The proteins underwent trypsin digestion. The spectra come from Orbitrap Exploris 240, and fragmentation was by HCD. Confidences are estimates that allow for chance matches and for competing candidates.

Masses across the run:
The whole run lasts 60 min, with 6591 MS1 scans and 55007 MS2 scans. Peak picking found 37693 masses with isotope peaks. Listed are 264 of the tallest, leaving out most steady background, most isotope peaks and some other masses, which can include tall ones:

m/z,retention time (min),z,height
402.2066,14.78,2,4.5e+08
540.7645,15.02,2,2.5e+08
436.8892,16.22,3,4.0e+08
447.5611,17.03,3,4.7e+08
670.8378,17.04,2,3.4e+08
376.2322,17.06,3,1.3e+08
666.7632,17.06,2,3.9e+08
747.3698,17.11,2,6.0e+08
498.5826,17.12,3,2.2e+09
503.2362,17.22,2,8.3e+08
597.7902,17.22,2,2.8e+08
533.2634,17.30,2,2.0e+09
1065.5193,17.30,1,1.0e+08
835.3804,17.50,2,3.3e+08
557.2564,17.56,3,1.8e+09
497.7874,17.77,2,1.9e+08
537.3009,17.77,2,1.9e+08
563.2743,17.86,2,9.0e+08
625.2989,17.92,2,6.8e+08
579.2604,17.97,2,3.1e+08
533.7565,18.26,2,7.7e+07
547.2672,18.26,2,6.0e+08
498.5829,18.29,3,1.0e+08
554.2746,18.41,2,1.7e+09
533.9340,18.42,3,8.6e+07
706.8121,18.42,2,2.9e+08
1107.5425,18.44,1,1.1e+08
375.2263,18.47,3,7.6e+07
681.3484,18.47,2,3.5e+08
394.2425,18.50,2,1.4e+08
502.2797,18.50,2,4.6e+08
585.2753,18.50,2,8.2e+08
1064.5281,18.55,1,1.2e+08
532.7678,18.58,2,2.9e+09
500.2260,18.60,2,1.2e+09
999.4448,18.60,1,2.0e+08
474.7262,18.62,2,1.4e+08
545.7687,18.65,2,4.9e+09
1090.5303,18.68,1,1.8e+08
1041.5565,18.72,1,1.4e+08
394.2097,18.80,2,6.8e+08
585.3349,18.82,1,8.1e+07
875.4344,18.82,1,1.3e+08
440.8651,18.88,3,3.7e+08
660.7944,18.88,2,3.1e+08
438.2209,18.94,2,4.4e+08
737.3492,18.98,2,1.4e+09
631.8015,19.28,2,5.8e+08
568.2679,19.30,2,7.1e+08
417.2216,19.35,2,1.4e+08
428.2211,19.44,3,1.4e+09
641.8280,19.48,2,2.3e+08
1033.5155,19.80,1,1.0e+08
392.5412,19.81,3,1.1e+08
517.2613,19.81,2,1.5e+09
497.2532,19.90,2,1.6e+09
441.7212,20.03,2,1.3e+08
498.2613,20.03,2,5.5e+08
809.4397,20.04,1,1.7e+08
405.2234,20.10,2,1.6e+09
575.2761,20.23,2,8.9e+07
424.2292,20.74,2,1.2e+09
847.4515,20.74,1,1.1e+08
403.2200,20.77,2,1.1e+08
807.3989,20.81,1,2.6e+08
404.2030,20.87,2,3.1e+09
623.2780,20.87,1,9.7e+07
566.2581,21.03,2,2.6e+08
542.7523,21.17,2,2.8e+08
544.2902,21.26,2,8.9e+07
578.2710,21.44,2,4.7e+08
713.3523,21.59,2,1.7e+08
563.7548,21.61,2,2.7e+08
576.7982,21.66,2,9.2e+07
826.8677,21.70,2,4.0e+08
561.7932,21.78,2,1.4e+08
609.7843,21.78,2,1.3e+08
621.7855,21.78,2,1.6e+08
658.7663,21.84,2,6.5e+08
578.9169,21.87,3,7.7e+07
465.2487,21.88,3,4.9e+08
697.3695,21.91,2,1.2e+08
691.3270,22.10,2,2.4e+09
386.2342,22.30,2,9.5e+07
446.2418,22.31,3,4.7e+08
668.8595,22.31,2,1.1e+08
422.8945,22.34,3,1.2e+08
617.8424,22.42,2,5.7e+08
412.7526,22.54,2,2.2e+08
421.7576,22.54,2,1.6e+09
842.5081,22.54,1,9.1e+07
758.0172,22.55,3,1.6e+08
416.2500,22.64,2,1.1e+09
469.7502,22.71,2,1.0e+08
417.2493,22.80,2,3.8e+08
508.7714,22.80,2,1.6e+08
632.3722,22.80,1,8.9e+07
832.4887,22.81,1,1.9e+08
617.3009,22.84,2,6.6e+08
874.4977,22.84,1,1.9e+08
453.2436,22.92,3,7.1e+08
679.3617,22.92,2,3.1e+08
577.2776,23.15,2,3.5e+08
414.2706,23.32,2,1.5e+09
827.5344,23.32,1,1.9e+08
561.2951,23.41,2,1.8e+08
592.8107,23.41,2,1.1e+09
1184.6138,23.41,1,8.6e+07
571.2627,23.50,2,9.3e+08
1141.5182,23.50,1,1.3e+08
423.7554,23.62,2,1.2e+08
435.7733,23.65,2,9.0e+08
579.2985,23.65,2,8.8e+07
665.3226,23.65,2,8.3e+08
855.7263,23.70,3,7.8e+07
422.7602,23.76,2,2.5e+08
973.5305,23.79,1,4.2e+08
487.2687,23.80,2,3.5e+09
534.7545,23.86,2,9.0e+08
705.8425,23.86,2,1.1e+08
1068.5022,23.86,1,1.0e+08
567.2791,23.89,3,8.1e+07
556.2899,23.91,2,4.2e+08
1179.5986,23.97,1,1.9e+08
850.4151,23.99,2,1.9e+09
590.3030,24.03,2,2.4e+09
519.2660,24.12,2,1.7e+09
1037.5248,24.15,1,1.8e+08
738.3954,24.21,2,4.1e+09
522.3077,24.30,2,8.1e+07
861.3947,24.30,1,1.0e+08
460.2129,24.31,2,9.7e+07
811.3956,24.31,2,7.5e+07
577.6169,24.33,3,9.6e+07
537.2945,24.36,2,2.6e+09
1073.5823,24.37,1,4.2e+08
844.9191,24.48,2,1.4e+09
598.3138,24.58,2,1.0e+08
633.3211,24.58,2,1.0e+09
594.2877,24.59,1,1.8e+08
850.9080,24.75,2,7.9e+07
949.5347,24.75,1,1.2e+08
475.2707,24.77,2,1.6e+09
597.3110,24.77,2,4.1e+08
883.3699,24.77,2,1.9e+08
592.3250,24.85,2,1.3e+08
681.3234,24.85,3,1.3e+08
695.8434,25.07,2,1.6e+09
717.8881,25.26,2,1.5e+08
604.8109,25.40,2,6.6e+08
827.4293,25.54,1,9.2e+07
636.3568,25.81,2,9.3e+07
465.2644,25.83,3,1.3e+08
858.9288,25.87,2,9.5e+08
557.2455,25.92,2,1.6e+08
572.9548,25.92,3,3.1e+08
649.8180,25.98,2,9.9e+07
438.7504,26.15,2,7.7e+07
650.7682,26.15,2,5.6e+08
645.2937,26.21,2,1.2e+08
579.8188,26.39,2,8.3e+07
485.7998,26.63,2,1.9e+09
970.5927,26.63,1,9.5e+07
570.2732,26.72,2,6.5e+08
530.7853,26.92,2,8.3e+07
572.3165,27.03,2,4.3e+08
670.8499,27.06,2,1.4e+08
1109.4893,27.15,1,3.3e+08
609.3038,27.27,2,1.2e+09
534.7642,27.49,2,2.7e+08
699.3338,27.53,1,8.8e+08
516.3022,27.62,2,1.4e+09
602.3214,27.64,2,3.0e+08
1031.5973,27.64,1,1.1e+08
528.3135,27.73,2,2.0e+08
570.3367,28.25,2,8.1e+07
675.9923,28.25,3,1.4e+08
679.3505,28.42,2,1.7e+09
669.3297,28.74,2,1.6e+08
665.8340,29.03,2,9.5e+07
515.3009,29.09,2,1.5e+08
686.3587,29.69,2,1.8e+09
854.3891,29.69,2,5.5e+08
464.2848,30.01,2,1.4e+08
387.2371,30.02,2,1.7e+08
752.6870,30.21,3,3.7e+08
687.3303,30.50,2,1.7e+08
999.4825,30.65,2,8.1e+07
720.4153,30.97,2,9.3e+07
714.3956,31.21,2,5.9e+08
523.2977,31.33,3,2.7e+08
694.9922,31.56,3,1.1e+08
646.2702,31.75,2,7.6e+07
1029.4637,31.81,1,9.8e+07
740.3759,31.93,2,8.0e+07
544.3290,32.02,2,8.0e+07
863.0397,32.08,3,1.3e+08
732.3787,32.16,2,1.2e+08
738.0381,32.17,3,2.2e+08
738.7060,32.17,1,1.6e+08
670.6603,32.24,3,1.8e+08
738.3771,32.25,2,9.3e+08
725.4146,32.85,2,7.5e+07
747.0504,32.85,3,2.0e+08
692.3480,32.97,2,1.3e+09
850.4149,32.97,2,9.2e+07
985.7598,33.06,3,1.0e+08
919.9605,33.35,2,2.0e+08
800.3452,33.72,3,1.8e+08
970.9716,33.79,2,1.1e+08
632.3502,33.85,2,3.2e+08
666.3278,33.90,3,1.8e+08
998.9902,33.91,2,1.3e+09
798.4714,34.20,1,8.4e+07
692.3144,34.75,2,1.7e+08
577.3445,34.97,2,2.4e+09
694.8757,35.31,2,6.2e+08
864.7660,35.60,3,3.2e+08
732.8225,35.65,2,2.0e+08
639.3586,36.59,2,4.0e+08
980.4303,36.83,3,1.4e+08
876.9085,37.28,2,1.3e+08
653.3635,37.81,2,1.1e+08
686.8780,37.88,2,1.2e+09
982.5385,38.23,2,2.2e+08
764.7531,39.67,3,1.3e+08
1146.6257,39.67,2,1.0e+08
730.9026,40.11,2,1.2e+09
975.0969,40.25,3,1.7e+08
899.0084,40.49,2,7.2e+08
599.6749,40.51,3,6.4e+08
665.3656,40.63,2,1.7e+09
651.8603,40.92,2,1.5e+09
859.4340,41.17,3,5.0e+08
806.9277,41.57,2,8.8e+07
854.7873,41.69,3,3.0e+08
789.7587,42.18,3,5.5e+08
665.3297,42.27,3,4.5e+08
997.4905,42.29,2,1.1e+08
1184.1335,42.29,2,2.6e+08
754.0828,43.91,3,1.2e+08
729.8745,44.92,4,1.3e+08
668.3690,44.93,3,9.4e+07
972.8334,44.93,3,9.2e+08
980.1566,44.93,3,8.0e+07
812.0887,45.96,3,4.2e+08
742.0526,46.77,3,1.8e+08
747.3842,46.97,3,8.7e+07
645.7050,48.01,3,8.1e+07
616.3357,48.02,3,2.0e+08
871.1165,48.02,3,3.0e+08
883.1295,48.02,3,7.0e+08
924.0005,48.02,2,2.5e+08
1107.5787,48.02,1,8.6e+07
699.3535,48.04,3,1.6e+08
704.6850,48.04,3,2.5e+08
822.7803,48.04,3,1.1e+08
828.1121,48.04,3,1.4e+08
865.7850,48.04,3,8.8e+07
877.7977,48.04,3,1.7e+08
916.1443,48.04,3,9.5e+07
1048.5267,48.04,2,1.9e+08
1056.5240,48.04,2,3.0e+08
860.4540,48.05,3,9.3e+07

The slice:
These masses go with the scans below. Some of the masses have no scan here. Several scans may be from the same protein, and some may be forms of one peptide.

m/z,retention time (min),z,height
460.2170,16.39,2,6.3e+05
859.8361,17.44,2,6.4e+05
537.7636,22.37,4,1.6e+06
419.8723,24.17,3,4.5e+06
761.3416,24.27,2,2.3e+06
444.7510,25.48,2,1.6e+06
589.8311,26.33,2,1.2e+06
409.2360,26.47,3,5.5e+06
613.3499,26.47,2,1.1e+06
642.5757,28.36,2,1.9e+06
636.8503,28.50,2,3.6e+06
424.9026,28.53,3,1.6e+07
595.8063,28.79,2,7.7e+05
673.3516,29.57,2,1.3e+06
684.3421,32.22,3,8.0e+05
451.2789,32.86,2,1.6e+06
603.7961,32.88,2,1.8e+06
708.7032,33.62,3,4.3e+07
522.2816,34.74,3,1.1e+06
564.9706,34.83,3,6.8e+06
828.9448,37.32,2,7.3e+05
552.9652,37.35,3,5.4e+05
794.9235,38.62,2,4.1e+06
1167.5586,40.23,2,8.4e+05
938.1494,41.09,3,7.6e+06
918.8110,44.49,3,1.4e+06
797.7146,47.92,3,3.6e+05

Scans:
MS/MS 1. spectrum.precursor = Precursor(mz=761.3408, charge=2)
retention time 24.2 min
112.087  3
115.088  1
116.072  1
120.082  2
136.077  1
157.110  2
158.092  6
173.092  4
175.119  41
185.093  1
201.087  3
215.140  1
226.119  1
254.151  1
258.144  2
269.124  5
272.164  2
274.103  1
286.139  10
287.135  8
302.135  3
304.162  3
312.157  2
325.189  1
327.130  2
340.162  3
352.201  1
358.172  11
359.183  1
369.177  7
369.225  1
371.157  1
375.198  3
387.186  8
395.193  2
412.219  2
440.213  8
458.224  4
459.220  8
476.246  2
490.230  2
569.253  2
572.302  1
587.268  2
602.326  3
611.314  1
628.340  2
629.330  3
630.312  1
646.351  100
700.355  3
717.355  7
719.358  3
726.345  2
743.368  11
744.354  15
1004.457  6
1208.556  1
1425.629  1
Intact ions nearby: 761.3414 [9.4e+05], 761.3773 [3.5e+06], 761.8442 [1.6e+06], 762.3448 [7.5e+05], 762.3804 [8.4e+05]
Putative peptide: PSEGFPNYC(+57.02)TPPR (confident)
Peak identities: Imm-R-17 112.087, Imm-F 120.082, Imm-Y 136.077, y1-18 157.110, y1-17 158.092, y1 175.119, b2 185.093, int(SEG) 274.103, a3 286.139, y3-17 352.201, y3 369.225, b4 371.157, y5 630.312, y8 1004.457, y10 1208.556

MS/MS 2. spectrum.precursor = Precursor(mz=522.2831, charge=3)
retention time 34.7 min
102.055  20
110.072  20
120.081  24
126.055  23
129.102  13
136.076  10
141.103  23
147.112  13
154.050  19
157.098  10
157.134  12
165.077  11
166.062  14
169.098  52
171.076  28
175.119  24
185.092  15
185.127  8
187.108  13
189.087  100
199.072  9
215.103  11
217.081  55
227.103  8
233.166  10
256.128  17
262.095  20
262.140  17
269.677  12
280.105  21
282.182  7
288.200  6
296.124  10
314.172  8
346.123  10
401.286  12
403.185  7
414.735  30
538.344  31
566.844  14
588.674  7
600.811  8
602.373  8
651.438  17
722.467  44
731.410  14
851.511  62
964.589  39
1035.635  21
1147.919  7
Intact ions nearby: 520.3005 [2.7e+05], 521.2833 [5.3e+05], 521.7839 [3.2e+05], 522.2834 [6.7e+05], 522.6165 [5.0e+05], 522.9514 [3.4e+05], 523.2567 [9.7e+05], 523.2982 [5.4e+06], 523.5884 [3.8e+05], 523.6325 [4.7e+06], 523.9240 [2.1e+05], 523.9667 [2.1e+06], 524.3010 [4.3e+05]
Putative peptide: SEESPAIEAIHLLR (confident)
Peak identities: Imm-E 102.055, Imm-H 110.072, int(PA-28) 141.103, int(SP-28) 157.098, int(AI-28) 157.134, int(PA) 169.098, y1 175.119, int(SP) 185.092, int(AI) 185.127, a2 189.087, b2-18 199.072, b2 217.081, int(SPA) 256.128, y4^2 269.677, int(PAI) 282.182, y2 288.200, int(AIE) 314.172, b3 346.123, y3 401.286, y4 538.344, y10^2 566.844, y5 651.438, y6 722.467, y7 851.511, y8 964.589, y9 1035.635

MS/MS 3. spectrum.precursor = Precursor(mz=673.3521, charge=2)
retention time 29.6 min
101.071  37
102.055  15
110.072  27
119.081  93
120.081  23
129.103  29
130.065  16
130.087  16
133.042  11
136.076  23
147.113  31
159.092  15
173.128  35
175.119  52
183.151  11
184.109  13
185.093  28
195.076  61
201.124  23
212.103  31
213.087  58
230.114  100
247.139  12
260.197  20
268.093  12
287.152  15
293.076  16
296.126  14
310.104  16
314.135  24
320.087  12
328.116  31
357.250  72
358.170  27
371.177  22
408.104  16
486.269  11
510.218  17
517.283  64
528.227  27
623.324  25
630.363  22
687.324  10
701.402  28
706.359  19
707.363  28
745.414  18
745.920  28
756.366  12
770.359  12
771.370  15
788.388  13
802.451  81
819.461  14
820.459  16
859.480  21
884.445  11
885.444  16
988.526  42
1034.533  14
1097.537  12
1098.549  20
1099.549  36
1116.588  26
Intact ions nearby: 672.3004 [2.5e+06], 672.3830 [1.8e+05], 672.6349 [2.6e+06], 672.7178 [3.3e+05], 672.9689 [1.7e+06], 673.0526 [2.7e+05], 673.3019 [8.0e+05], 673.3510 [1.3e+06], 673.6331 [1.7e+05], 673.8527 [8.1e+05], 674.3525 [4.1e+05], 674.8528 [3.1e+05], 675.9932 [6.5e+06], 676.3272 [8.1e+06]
Putative peptide: TQQWTAIC(+57.02)PLK (confident)
Peak identities: Imm-Q 101.071, y1-18 129.103, y1-17 130.087, Imm-C(cam) 133.042, y1 147.113, Imm-W 159.092, b2-18 212.103, b2-17 213.087, b2 230.114, y2 260.197, y3 357.250, b3 358.170, int(IC(+57.02)P) 371.177, y4 517.283, y5 630.363, y6 701.402, y7 802.451, y8 988.526, y9-17 1099.549, y9 1116.588

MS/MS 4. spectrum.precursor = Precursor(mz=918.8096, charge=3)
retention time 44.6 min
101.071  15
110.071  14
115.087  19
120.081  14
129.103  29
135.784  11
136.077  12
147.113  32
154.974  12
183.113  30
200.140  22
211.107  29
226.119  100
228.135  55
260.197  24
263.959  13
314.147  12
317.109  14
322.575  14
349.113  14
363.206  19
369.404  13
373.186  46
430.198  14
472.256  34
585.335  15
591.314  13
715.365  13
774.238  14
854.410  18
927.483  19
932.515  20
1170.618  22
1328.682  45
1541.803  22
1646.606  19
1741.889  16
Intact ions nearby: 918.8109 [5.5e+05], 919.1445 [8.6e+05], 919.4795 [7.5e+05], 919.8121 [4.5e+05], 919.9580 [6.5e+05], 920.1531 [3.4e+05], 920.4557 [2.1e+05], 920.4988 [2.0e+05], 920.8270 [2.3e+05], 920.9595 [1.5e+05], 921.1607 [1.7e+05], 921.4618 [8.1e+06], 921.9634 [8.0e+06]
Putative peptide: LNSDPQFVLAQNVGTTHDLLDICLK (probable)
Peak identities: Imm-Q 101.071, Imm-H 110.071, Imm-F 120.081, y1-18 129.103, y1 147.113, a2 200.140, b2-17 211.107, int(PQ) 226.119, b2 228.135, y2 260.197, int(AQN) 314.147, int(NSD) 317.109, y3 363.206, int(PQF) 373.186, b4 430.198, int(PQFV) 472.256, int(PQFVL) 585.335, y5 591.314, y17^2 927.483, y8 932.515, y10 1170.618, y12 1328.682, y14 1541.803

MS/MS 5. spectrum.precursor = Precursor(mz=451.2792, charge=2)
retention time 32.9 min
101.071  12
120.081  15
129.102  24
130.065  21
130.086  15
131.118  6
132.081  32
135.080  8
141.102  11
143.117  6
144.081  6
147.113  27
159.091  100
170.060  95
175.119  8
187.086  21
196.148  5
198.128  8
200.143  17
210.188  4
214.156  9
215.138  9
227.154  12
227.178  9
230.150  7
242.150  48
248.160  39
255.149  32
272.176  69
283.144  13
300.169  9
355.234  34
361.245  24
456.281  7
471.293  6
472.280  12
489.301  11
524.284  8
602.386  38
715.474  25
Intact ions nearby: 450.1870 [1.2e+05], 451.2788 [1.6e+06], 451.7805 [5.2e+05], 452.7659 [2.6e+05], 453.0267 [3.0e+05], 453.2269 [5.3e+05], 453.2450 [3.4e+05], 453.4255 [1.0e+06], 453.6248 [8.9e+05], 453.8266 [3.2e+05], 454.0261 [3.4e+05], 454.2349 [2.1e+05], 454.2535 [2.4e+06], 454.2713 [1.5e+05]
Putative peptide: WILQITK (confident)
Peak identities: Imm-Q 101.071, y1-18 129.102, y1-17 130.086, y1 147.113, Imm-W 159.091, int(LQ-28) 214.156, int(IT) 215.138, y2-18 230.150, int(LQ) 242.150, y2 248.160, a2 272.176, b2 300.169, int(ILQ) 355.234, y3 361.245, int(LQIT) 456.281, y4-18 471.293, y4-17 472.280, y4 489.301, b4-17 524.284, y5 602.386, y6 715.474

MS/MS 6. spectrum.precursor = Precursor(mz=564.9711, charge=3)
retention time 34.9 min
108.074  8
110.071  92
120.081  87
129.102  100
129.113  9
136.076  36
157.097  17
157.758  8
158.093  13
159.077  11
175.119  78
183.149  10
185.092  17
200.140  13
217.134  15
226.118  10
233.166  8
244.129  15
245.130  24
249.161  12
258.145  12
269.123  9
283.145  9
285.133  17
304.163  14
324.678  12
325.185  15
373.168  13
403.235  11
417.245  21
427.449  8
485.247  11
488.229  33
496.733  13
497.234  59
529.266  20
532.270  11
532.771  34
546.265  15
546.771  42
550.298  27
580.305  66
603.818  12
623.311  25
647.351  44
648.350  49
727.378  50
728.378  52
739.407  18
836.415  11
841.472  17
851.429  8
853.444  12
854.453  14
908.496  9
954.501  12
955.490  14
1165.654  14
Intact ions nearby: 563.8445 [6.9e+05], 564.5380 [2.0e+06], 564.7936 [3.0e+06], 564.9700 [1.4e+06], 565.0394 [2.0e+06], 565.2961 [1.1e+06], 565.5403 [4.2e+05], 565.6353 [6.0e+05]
Putative peptide: GVDKEPLNLFYIER (confident)
Peak identities: Imm-F 120.081, a2 129.102, Imm-R 129.113, Imm-Y 136.076, b2 157.097, y1-17 158.093, y1 175.119, a3 244.129, int(KE) 258.145, y2 304.163, int(PLN) 325.185, y3 417.245, b5 529.266, y4 580.305, y10^2 647.351, y5 727.378, b7 739.407, b8-17 836.415, b8 853.444, y7 954.501

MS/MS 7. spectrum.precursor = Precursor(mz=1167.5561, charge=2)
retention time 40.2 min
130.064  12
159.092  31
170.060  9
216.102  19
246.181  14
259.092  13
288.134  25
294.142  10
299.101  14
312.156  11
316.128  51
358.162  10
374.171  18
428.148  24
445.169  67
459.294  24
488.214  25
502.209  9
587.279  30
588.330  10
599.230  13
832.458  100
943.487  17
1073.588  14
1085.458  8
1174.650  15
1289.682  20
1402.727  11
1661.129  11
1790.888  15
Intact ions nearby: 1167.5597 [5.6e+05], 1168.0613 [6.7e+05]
Putative peptide: WEEVTDGDLDTLQPFENVVK (confident)
Peak identities: Imm-W 159.092, y2 246.181, int(EE) 259.092, a2 288.134, b2 316.128, int(EEV) 358.162, int(PFE) 374.171, b3 445.169, y4 459.294, int(PFEN) 488.214, int(PFENV) 587.279, y5 588.330, y7 832.458, y8-17 943.487, y9 1073.588, y10 1174.650, y11 1289.682, y16 1790.888

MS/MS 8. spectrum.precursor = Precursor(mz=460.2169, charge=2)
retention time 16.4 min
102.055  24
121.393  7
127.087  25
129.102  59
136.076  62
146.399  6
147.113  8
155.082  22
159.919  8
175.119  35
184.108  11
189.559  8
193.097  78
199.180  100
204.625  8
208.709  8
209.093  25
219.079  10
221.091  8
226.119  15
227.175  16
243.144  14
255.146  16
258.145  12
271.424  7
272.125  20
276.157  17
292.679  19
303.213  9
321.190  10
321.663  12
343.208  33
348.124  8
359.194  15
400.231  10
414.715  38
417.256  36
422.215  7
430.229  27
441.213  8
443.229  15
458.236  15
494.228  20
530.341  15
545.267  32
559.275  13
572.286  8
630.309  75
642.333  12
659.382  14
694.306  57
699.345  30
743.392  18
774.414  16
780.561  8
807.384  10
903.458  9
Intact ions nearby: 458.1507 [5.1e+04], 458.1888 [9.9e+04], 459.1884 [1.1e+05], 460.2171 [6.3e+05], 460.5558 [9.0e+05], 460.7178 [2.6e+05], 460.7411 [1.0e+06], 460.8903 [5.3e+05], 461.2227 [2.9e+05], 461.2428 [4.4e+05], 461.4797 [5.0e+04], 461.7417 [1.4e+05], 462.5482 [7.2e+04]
Putative peptide: GYGPSDAPR (confident)
Peak identities: Imm-Y 136.076, y1 175.119, a2 193.097, b2 221.091, y2-17 255.146, y6^2 321.663, y3 343.208, y4-17 441.213, y4 458.236, y5 545.267, y7 699.345

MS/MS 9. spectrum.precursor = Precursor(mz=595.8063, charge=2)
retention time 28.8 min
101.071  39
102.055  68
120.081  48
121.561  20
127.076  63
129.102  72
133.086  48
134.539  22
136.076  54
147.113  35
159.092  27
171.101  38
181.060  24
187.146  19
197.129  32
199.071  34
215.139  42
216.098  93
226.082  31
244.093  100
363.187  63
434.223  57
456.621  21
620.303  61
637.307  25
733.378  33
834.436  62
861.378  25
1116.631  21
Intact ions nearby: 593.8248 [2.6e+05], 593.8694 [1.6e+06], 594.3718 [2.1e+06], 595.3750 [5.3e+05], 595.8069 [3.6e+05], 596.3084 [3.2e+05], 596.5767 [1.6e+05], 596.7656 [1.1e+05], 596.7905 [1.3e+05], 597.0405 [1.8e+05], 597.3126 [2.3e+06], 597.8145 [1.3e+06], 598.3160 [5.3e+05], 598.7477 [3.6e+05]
Putative peptide: NEITIWASEK (confident)
Peak identities: Imm-E 102.055, y1-18 129.102, y1 147.113, Imm-W 159.092, int(IT-28) 187.146, int(IT-18) 197.129, int(IT) 215.139, a2 216.098, b2-18 226.082, b2 244.093, y3 363.187, y4 434.223, y5 620.303, y7 834.436

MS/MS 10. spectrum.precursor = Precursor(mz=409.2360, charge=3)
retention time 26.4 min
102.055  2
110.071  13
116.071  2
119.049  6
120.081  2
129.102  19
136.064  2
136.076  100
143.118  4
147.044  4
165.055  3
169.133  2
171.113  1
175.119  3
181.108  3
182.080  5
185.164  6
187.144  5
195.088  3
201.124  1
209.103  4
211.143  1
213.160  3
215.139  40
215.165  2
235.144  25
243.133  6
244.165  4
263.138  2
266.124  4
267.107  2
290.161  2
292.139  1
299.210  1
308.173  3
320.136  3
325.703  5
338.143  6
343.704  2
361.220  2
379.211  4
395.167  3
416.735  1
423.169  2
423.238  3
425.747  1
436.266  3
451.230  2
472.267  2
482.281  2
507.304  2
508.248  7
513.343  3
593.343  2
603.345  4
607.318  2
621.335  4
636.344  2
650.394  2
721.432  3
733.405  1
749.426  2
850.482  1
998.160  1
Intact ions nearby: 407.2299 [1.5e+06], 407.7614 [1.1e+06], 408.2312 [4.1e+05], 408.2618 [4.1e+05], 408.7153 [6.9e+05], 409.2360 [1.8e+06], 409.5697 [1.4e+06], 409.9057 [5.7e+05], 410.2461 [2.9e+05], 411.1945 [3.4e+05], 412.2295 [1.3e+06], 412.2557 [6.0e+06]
Putative peptide: YVLEAHGLKPV (confident)
Peak identities: Imm-E 102.055, Imm-H 110.071, Imm-Y 136.076, int(GL-28) 143.118, int(GL) 171.113, int(AH-28) 181.108, int(VL-28) 185.164, int(HG) 195.088, int(AH) 209.103, int(VL) 213.160, y2 215.139, a2 235.144, int(LE) 243.133, b2 263.138, int(AHG) 266.124, int(GLK) 299.210, int(HGL) 308.173, int(EAH-18) 320.136, y6^2 325.703, int(EAH) 338.143, y7^2 361.220, int(AHGL) 379.211, int(EAHG) 395.167, y8-18^2 416.735, y8^2 425.747, int(HGLK) 436.266, int(LEAH) 451.230, y9^2 482.281, y5 513.343, y6 650.394, y7 721.432, y8 850.482

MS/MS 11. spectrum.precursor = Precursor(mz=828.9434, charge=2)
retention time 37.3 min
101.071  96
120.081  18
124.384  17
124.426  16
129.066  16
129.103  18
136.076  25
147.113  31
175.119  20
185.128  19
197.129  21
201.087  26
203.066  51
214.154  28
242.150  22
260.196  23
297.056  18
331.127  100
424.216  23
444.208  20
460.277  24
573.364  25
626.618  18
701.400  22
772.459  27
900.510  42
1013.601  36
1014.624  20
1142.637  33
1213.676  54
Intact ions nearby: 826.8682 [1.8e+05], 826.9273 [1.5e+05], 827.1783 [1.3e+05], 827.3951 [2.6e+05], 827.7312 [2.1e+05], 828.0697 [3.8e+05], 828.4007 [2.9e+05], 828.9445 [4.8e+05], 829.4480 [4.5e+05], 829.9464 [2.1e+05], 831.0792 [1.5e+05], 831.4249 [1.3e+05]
Putative peptide: SDQIAELQAQIAELK (confident)
Peak identities: Imm-Q 101.071, y1-18 129.103, y1 147.113, int(IA) 185.128, int(AE) 201.087, b2 203.066, int(QI-28) 214.154, int(QI) 242.150, y2 260.196, b3 331.127, b4 444.208, y4 460.277, y5 573.364, y7 772.459, y8 900.510, y9 1013.601, y10 1142.637, y11 1213.676

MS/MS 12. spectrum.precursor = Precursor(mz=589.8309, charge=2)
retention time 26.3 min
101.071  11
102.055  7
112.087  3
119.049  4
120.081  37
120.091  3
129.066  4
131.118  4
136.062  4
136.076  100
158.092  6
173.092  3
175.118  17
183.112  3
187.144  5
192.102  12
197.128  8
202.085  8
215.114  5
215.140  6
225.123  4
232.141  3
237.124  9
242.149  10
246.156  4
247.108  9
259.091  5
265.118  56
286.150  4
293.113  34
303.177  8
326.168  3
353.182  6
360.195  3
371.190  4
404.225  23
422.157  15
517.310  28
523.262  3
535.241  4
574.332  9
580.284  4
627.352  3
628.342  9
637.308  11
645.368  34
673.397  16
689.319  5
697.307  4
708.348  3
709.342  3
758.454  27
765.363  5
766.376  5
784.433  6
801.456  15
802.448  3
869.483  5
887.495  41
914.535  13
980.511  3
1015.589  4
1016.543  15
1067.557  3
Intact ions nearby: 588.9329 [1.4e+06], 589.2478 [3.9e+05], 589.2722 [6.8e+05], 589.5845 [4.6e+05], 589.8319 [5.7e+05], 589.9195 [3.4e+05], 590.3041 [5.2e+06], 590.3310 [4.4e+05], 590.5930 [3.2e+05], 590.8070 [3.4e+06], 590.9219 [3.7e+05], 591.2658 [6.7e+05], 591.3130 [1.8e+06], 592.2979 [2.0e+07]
Putative peptide: YTLQVNTIAR (confident)
Peak identities: Imm-Q 101.071, Imm-R-17 112.087, Imm-Y 136.076, y1-17 158.092, y1 175.118, a2 237.124, y2 246.156, b2-18 247.108, b2 265.118, b3-18 360.195, y5 574.332, y6 673.397, y7-17 784.433, y7 801.456, y8 914.535, y9 1015.589
Probably co-isolated: YEELQITAGR (2+), giving y2 232.141, b2 293.113, y3 303.177, y4 404.225, b3 422.157, y5 517.310, b4 535.241, y6 645.368, y7 758.454, y8 887.495

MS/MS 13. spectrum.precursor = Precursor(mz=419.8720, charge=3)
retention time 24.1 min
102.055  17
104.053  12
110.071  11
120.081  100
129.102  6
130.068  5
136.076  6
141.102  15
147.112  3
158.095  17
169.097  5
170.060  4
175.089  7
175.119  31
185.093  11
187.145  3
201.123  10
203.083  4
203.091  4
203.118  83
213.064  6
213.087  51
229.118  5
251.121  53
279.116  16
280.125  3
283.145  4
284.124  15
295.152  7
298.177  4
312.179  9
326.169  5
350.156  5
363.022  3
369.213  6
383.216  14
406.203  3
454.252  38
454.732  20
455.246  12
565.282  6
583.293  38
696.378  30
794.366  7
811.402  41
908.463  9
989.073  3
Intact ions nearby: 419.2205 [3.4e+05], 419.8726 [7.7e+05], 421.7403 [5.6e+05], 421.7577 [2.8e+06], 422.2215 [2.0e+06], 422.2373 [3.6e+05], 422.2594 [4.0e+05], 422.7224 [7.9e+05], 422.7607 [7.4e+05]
Putative peptide: FMAPDIEAAHR (confident)
Peak identities: Imm-E 102.055, Imm-M 104.053, Imm-H 110.071, Imm-F 120.081, int(AP-28) 141.102, y1-17 158.095, int(AP) 169.097, int(MA-28) 175.089, y1 175.119, int(PD-28) 185.093, int(DI-28) 201.123, int(MA) 203.083, int(PD) 213.087, int(DI) 229.118, a2 251.121, b2 279.116, y5-18^2 283.145, int(APD) 284.124, y2-17 295.152, y2 312.179, int(PDI) 326.169, b3 350.156, y3 383.216, y7^2 406.203, y4 454.252, y8^2 454.732, y5-18 565.282, y5 583.293, y6 696.378, y7-17 794.366, y7 811.402, y8 908.463

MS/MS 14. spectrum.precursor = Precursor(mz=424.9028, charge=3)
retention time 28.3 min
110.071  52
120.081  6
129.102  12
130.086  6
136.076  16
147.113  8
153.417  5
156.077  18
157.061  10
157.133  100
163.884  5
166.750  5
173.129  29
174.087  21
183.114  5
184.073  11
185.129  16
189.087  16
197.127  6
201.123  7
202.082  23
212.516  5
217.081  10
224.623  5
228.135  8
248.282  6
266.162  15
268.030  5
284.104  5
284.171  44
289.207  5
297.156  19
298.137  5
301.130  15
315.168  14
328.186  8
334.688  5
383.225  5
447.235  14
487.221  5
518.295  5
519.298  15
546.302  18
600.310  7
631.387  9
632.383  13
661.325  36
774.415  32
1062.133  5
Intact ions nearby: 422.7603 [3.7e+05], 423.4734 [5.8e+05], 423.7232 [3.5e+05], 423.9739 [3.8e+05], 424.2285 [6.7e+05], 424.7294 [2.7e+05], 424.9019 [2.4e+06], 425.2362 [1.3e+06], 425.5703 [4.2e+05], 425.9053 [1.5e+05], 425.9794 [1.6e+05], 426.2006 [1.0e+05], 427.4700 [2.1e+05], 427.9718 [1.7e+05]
Putative peptide: ALNSIIDVYHK (confident)
Peak identities: Imm-H 110.071, y1-18 129.102, y1-17 130.086, Imm-Y 136.076, y1 147.113, a2 157.133, int(SI-28) 173.129, int(NS-28) 174.087, int(SI-18) 183.114, int(NS-18) 184.073, b2 185.129, int(SI) 201.123, int(NS) 202.082, int(LN) 228.135, y2-18 266.162, y2 284.171, int(LNS-18) 297.156, int(YH) 301.130, int(LNS) 315.168, int(IDV) 328.186, y3 447.235, y4 546.302, y5 661.325, y6 774.415

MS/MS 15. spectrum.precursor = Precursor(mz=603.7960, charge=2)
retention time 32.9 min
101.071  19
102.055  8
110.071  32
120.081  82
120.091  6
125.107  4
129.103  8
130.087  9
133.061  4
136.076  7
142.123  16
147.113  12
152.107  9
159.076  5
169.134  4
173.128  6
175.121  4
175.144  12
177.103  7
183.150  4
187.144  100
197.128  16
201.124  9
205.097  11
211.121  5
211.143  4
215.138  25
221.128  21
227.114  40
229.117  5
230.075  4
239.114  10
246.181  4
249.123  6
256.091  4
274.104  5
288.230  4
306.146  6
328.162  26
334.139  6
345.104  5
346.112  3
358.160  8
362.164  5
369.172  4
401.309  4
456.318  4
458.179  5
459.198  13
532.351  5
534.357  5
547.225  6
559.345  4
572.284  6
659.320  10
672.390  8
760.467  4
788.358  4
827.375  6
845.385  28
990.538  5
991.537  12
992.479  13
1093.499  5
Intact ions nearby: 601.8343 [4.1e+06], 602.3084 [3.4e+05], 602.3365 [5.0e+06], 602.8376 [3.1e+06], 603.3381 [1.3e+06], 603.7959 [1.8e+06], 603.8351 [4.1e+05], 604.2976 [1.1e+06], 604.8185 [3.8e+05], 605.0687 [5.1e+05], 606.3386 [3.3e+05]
Putative peptide: LTFGESLMTHA (confident)
Peak identities: Imm-E 102.055, Imm-H 110.071, Imm-F 120.081, int(SL-28) 173.128, int(FG-28) 177.103, a2 187.144, b2-18 197.128, int(SL) 201.124, int(FG) 205.097, int(TH-28) 211.121, b2 215.138, int(TF-28) 221.128, y2 227.114, int(TH) 239.114, int(TF) 249.123, int(GES-18) 256.091, int(GES) 274.104, int(TFG) 306.146, y3 328.162, int(FGE) 334.139, y4 459.198, y5 572.284, y6 659.320, y7 788.358, y8-18 827.375, y8 845.385, y10 1093.499

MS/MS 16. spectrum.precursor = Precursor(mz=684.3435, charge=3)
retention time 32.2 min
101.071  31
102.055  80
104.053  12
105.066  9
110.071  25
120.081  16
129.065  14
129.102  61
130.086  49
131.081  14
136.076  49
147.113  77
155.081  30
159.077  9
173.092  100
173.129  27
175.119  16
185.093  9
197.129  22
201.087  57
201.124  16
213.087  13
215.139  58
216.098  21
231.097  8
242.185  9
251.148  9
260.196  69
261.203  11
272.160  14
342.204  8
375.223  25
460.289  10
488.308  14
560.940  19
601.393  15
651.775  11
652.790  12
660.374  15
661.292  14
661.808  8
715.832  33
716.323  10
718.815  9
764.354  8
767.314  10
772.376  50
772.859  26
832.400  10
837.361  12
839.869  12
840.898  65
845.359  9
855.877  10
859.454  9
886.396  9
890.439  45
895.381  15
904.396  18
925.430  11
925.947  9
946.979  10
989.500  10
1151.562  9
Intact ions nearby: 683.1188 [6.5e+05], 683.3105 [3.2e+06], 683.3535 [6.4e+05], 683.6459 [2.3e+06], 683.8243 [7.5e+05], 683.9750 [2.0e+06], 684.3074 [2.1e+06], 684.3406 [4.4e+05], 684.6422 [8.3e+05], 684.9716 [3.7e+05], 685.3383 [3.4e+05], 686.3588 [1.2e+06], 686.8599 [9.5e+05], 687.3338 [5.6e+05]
Putative peptide: SAIVHLINYQDDAELATR with a sodium ion in place of a proton (+21.982 Da); the site is not settled (possible)
Peak identities: Imm-Q 101.071, Imm-E 102.055, Imm-H 110.071, a2 131.081, Imm-Y 136.076, b2 159.077, y1 175.119, b3 272.160, y4 460.289, y6 660.374, y12^2 715.832, y13^2 772.376, y14^2 840.898, y15^2 890.439, y8-17 895.381, y16^2 946.979

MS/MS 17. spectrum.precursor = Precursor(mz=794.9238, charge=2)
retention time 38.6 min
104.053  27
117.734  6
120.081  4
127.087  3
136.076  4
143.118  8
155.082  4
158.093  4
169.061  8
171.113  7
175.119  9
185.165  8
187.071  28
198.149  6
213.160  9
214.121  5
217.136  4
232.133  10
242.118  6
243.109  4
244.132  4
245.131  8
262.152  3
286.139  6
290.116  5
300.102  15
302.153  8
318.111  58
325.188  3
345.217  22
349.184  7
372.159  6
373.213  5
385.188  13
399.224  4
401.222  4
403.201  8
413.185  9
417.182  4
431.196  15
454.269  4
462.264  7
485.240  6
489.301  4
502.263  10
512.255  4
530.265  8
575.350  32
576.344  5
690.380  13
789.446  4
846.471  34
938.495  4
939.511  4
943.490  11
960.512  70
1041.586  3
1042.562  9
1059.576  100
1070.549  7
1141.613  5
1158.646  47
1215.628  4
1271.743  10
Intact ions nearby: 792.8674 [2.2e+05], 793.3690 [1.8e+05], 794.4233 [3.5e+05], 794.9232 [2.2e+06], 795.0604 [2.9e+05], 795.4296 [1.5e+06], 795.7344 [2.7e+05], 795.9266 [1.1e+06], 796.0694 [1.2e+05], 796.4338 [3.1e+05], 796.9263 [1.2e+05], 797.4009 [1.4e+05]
Putative peptide: EGMLVVNGVDLLSSR (confident)
Peak identities: Imm-M 104.053, y1-17 158.093, b2-18 169.061, y1 175.119, int(LV-28) 185.165, b2 187.071, int(LV) 213.160, int(VN) 214.121, int(ML-28) 217.136, int(ML) 245.131, y2 262.152, a3 290.116, b3-18 300.102, int(GML) 302.153, b3 318.111, y3 349.184, int(GMLV) 401.222, a4 403.201, b4-18 413.185, b4 431.196, y4 462.264, b5-18 512.255, b5 530.265, y5 575.350, y6 690.380, y7 789.446, y8 846.471, y9-17 943.490, y9 960.512, y10-17 1042.562, y10 1059.576, y11-17 1141.613, y11 1158.646, y12 1271.743

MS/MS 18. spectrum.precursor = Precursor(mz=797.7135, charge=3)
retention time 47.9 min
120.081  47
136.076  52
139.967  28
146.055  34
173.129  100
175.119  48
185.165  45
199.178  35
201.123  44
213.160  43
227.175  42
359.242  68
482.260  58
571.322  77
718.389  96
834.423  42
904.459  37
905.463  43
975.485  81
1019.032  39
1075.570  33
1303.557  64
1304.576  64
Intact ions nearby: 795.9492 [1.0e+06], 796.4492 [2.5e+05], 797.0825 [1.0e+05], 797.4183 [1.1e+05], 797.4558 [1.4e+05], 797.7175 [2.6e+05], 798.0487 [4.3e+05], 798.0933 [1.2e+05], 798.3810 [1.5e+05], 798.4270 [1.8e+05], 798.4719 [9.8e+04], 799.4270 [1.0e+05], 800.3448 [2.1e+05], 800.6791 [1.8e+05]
Putative peptide: SLEAIYHEMDNIAADFPDLAR (probable)
Peak identities: Imm-F 120.081, Imm-Y 136.076, a2 173.129, y1 175.119, b2 201.123, y3 359.242, y5 571.322, y6 718.389, y8 904.459, y9 975.485, b11 1303.557

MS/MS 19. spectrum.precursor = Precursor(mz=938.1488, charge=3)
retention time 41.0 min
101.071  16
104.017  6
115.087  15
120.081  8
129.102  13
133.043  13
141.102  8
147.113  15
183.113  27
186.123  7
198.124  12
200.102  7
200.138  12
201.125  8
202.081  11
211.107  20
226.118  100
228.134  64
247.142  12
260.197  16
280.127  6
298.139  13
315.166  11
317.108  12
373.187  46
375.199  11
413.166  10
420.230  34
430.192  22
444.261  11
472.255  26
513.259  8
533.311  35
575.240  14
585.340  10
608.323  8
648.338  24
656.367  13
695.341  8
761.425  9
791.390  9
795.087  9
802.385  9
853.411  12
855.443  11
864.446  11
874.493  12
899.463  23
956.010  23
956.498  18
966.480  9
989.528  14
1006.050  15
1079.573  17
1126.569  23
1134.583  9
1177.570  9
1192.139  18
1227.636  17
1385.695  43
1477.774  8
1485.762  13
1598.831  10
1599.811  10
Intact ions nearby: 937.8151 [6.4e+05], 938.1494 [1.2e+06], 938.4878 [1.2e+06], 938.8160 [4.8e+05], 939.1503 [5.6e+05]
Putative peptide: LNSDPQFVLAQNVGTTHDLLDIC(+57.02)LK as its M+1 isotope (likely) / LNSDPQFVLAQN(+0.98)VGTTHDLLDIC(+57.02)LK (unlikely) / LNSDPQFVLAQ(+0.98)NVGTTHDLLDIC(+57.02)LK (unlikely)
Peak identities, taking the likeliest candidate: Imm-Q 101.071, Imm-F 120.081, y1-18 129.102, Imm-C(cam) 133.043, y1 147.113, int(PQ-28) 198.124, int(AQ) 200.102, a2 200.138, int(NS) 202.081, b2-17 211.107, int(PQ) 226.118, b2 228.134, int(FV) 247.142, y2 260.197, b3-17 298.139, b3 315.166, int(NSD) 317.108, int(PQF) 373.187, b4-17 413.166, y3 420.230, b4 430.192, int(PQFV) 472.255, y4 533.311, int(PQFVL) 585.340, y5 648.338, y6 761.425, y14-17^2 791.390, b7 802.385, y15-17^2 855.443, y7 874.493, y16^2 899.463, y17^2 956.010, y8 989.528, y20-17^2 1134.583, y10 1227.636, y12 1385.695, y14 1598.831

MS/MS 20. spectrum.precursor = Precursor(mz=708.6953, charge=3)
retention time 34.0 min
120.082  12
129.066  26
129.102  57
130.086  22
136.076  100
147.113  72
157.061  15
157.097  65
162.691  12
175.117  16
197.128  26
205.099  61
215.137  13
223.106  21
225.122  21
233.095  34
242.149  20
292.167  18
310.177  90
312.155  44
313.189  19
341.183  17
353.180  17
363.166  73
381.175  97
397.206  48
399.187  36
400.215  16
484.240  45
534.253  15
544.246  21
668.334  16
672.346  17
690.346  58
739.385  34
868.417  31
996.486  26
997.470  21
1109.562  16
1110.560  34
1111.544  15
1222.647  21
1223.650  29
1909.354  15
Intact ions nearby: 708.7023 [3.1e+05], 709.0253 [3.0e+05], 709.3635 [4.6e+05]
Putative peptide: TMIQ(+0.98)SPSGVILQEAADVHAR (likely) / TMIQSPSGVILQ(+0.98)EAADVHAR (unlikely)
Same sequence; the site is what is uncertain.
Peak identities, taking the likeliest candidate: y1 175.117, a2 205.099, b2 233.095, b5-18 544.246, y6 668.334, y7 739.385, y8 868.417, y9 996.486, y10 1109.562, b11-18 1110.560, b11-17 1111.544, y11 1222.647, y11+i 1223.650

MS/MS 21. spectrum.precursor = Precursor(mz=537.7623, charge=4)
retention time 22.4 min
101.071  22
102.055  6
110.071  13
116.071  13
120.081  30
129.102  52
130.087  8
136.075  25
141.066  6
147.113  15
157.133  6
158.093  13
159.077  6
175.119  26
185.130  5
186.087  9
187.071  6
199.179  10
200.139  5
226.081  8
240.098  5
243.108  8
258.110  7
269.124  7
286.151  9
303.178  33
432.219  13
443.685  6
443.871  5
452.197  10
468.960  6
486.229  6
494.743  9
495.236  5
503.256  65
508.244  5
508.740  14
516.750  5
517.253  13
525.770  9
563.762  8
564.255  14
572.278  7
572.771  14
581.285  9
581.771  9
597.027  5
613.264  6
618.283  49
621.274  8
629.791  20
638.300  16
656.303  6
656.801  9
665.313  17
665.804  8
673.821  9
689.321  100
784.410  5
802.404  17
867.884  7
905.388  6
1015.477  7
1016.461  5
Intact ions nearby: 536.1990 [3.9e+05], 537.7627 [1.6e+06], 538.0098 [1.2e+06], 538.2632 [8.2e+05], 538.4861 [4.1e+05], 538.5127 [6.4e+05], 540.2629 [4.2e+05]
Putative peptide: unknown

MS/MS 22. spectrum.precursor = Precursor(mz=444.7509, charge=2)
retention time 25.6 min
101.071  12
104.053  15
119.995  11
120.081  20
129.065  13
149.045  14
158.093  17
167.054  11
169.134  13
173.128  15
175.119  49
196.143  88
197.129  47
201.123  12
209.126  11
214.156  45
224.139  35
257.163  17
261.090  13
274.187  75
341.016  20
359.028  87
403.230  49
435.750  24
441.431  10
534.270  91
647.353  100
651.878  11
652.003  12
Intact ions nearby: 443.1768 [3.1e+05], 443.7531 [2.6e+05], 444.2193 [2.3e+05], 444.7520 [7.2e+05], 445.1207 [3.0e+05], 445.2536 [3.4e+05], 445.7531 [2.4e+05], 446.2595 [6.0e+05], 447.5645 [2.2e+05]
Putative peptide: QLIMEVR (confident)
Peak identities: a1 101.071, Imm-M 104.053, y1-17 158.093, y1 175.119, a2 214.156, b2-18 224.139, y2-17 257.163, int(ME) 261.090, y2 274.187, y3 403.230, prec-18^2 435.750, y4 534.270, y5 647.353

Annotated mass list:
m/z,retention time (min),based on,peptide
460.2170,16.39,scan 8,GYGPSDAPR
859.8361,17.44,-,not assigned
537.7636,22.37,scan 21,not assigned
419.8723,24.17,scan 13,FMAPDIEAAHR
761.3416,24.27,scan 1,PSEGFPNYC(+57.02)TPPR
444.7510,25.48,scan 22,QLIMEVR
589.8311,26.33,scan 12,YTLQVNTIAR
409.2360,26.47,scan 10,YVLEAHGLKPV
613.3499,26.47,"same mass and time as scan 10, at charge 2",YVLEAHGLKPV
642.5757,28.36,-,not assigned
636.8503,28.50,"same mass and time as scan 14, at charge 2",ALNSIIDVYHK
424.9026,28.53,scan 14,ALNSIIDVYHK
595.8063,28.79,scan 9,NEITIWASEK
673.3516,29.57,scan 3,TQQWTAIC(+57.02)PLK
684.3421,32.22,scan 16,SAIVHLINYQDDAELATR with a sodium ion in place of a proton (+21.982 Da) (unlocalised) (only a guess)
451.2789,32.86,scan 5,WILQITK
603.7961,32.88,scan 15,LTFGESLMTHA
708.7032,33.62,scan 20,TMIQ(+0.98)SPSGVILQEAADVHAR (uncertain)
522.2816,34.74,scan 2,SEESPAIEAIHLLR
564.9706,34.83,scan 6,GVDKEPLNLFYIER
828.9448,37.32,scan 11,SDQIAELQAQIAELK
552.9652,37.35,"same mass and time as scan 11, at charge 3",SDQIAELQAQIAELK
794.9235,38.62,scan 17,EGMLVVNGVDLLSSR
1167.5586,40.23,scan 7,WEEVTDGDLDTLQPFENVVK
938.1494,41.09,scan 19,LNSDPQFVLAQNVGTTHDLLDIC(+57.02)LK as its M+1 isotope (modification uncertain)
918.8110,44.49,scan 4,LNSDPQFVLAQNVGTTHDLLDICLK
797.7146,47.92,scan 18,SLEAIYHEMDNIAADFPDLAR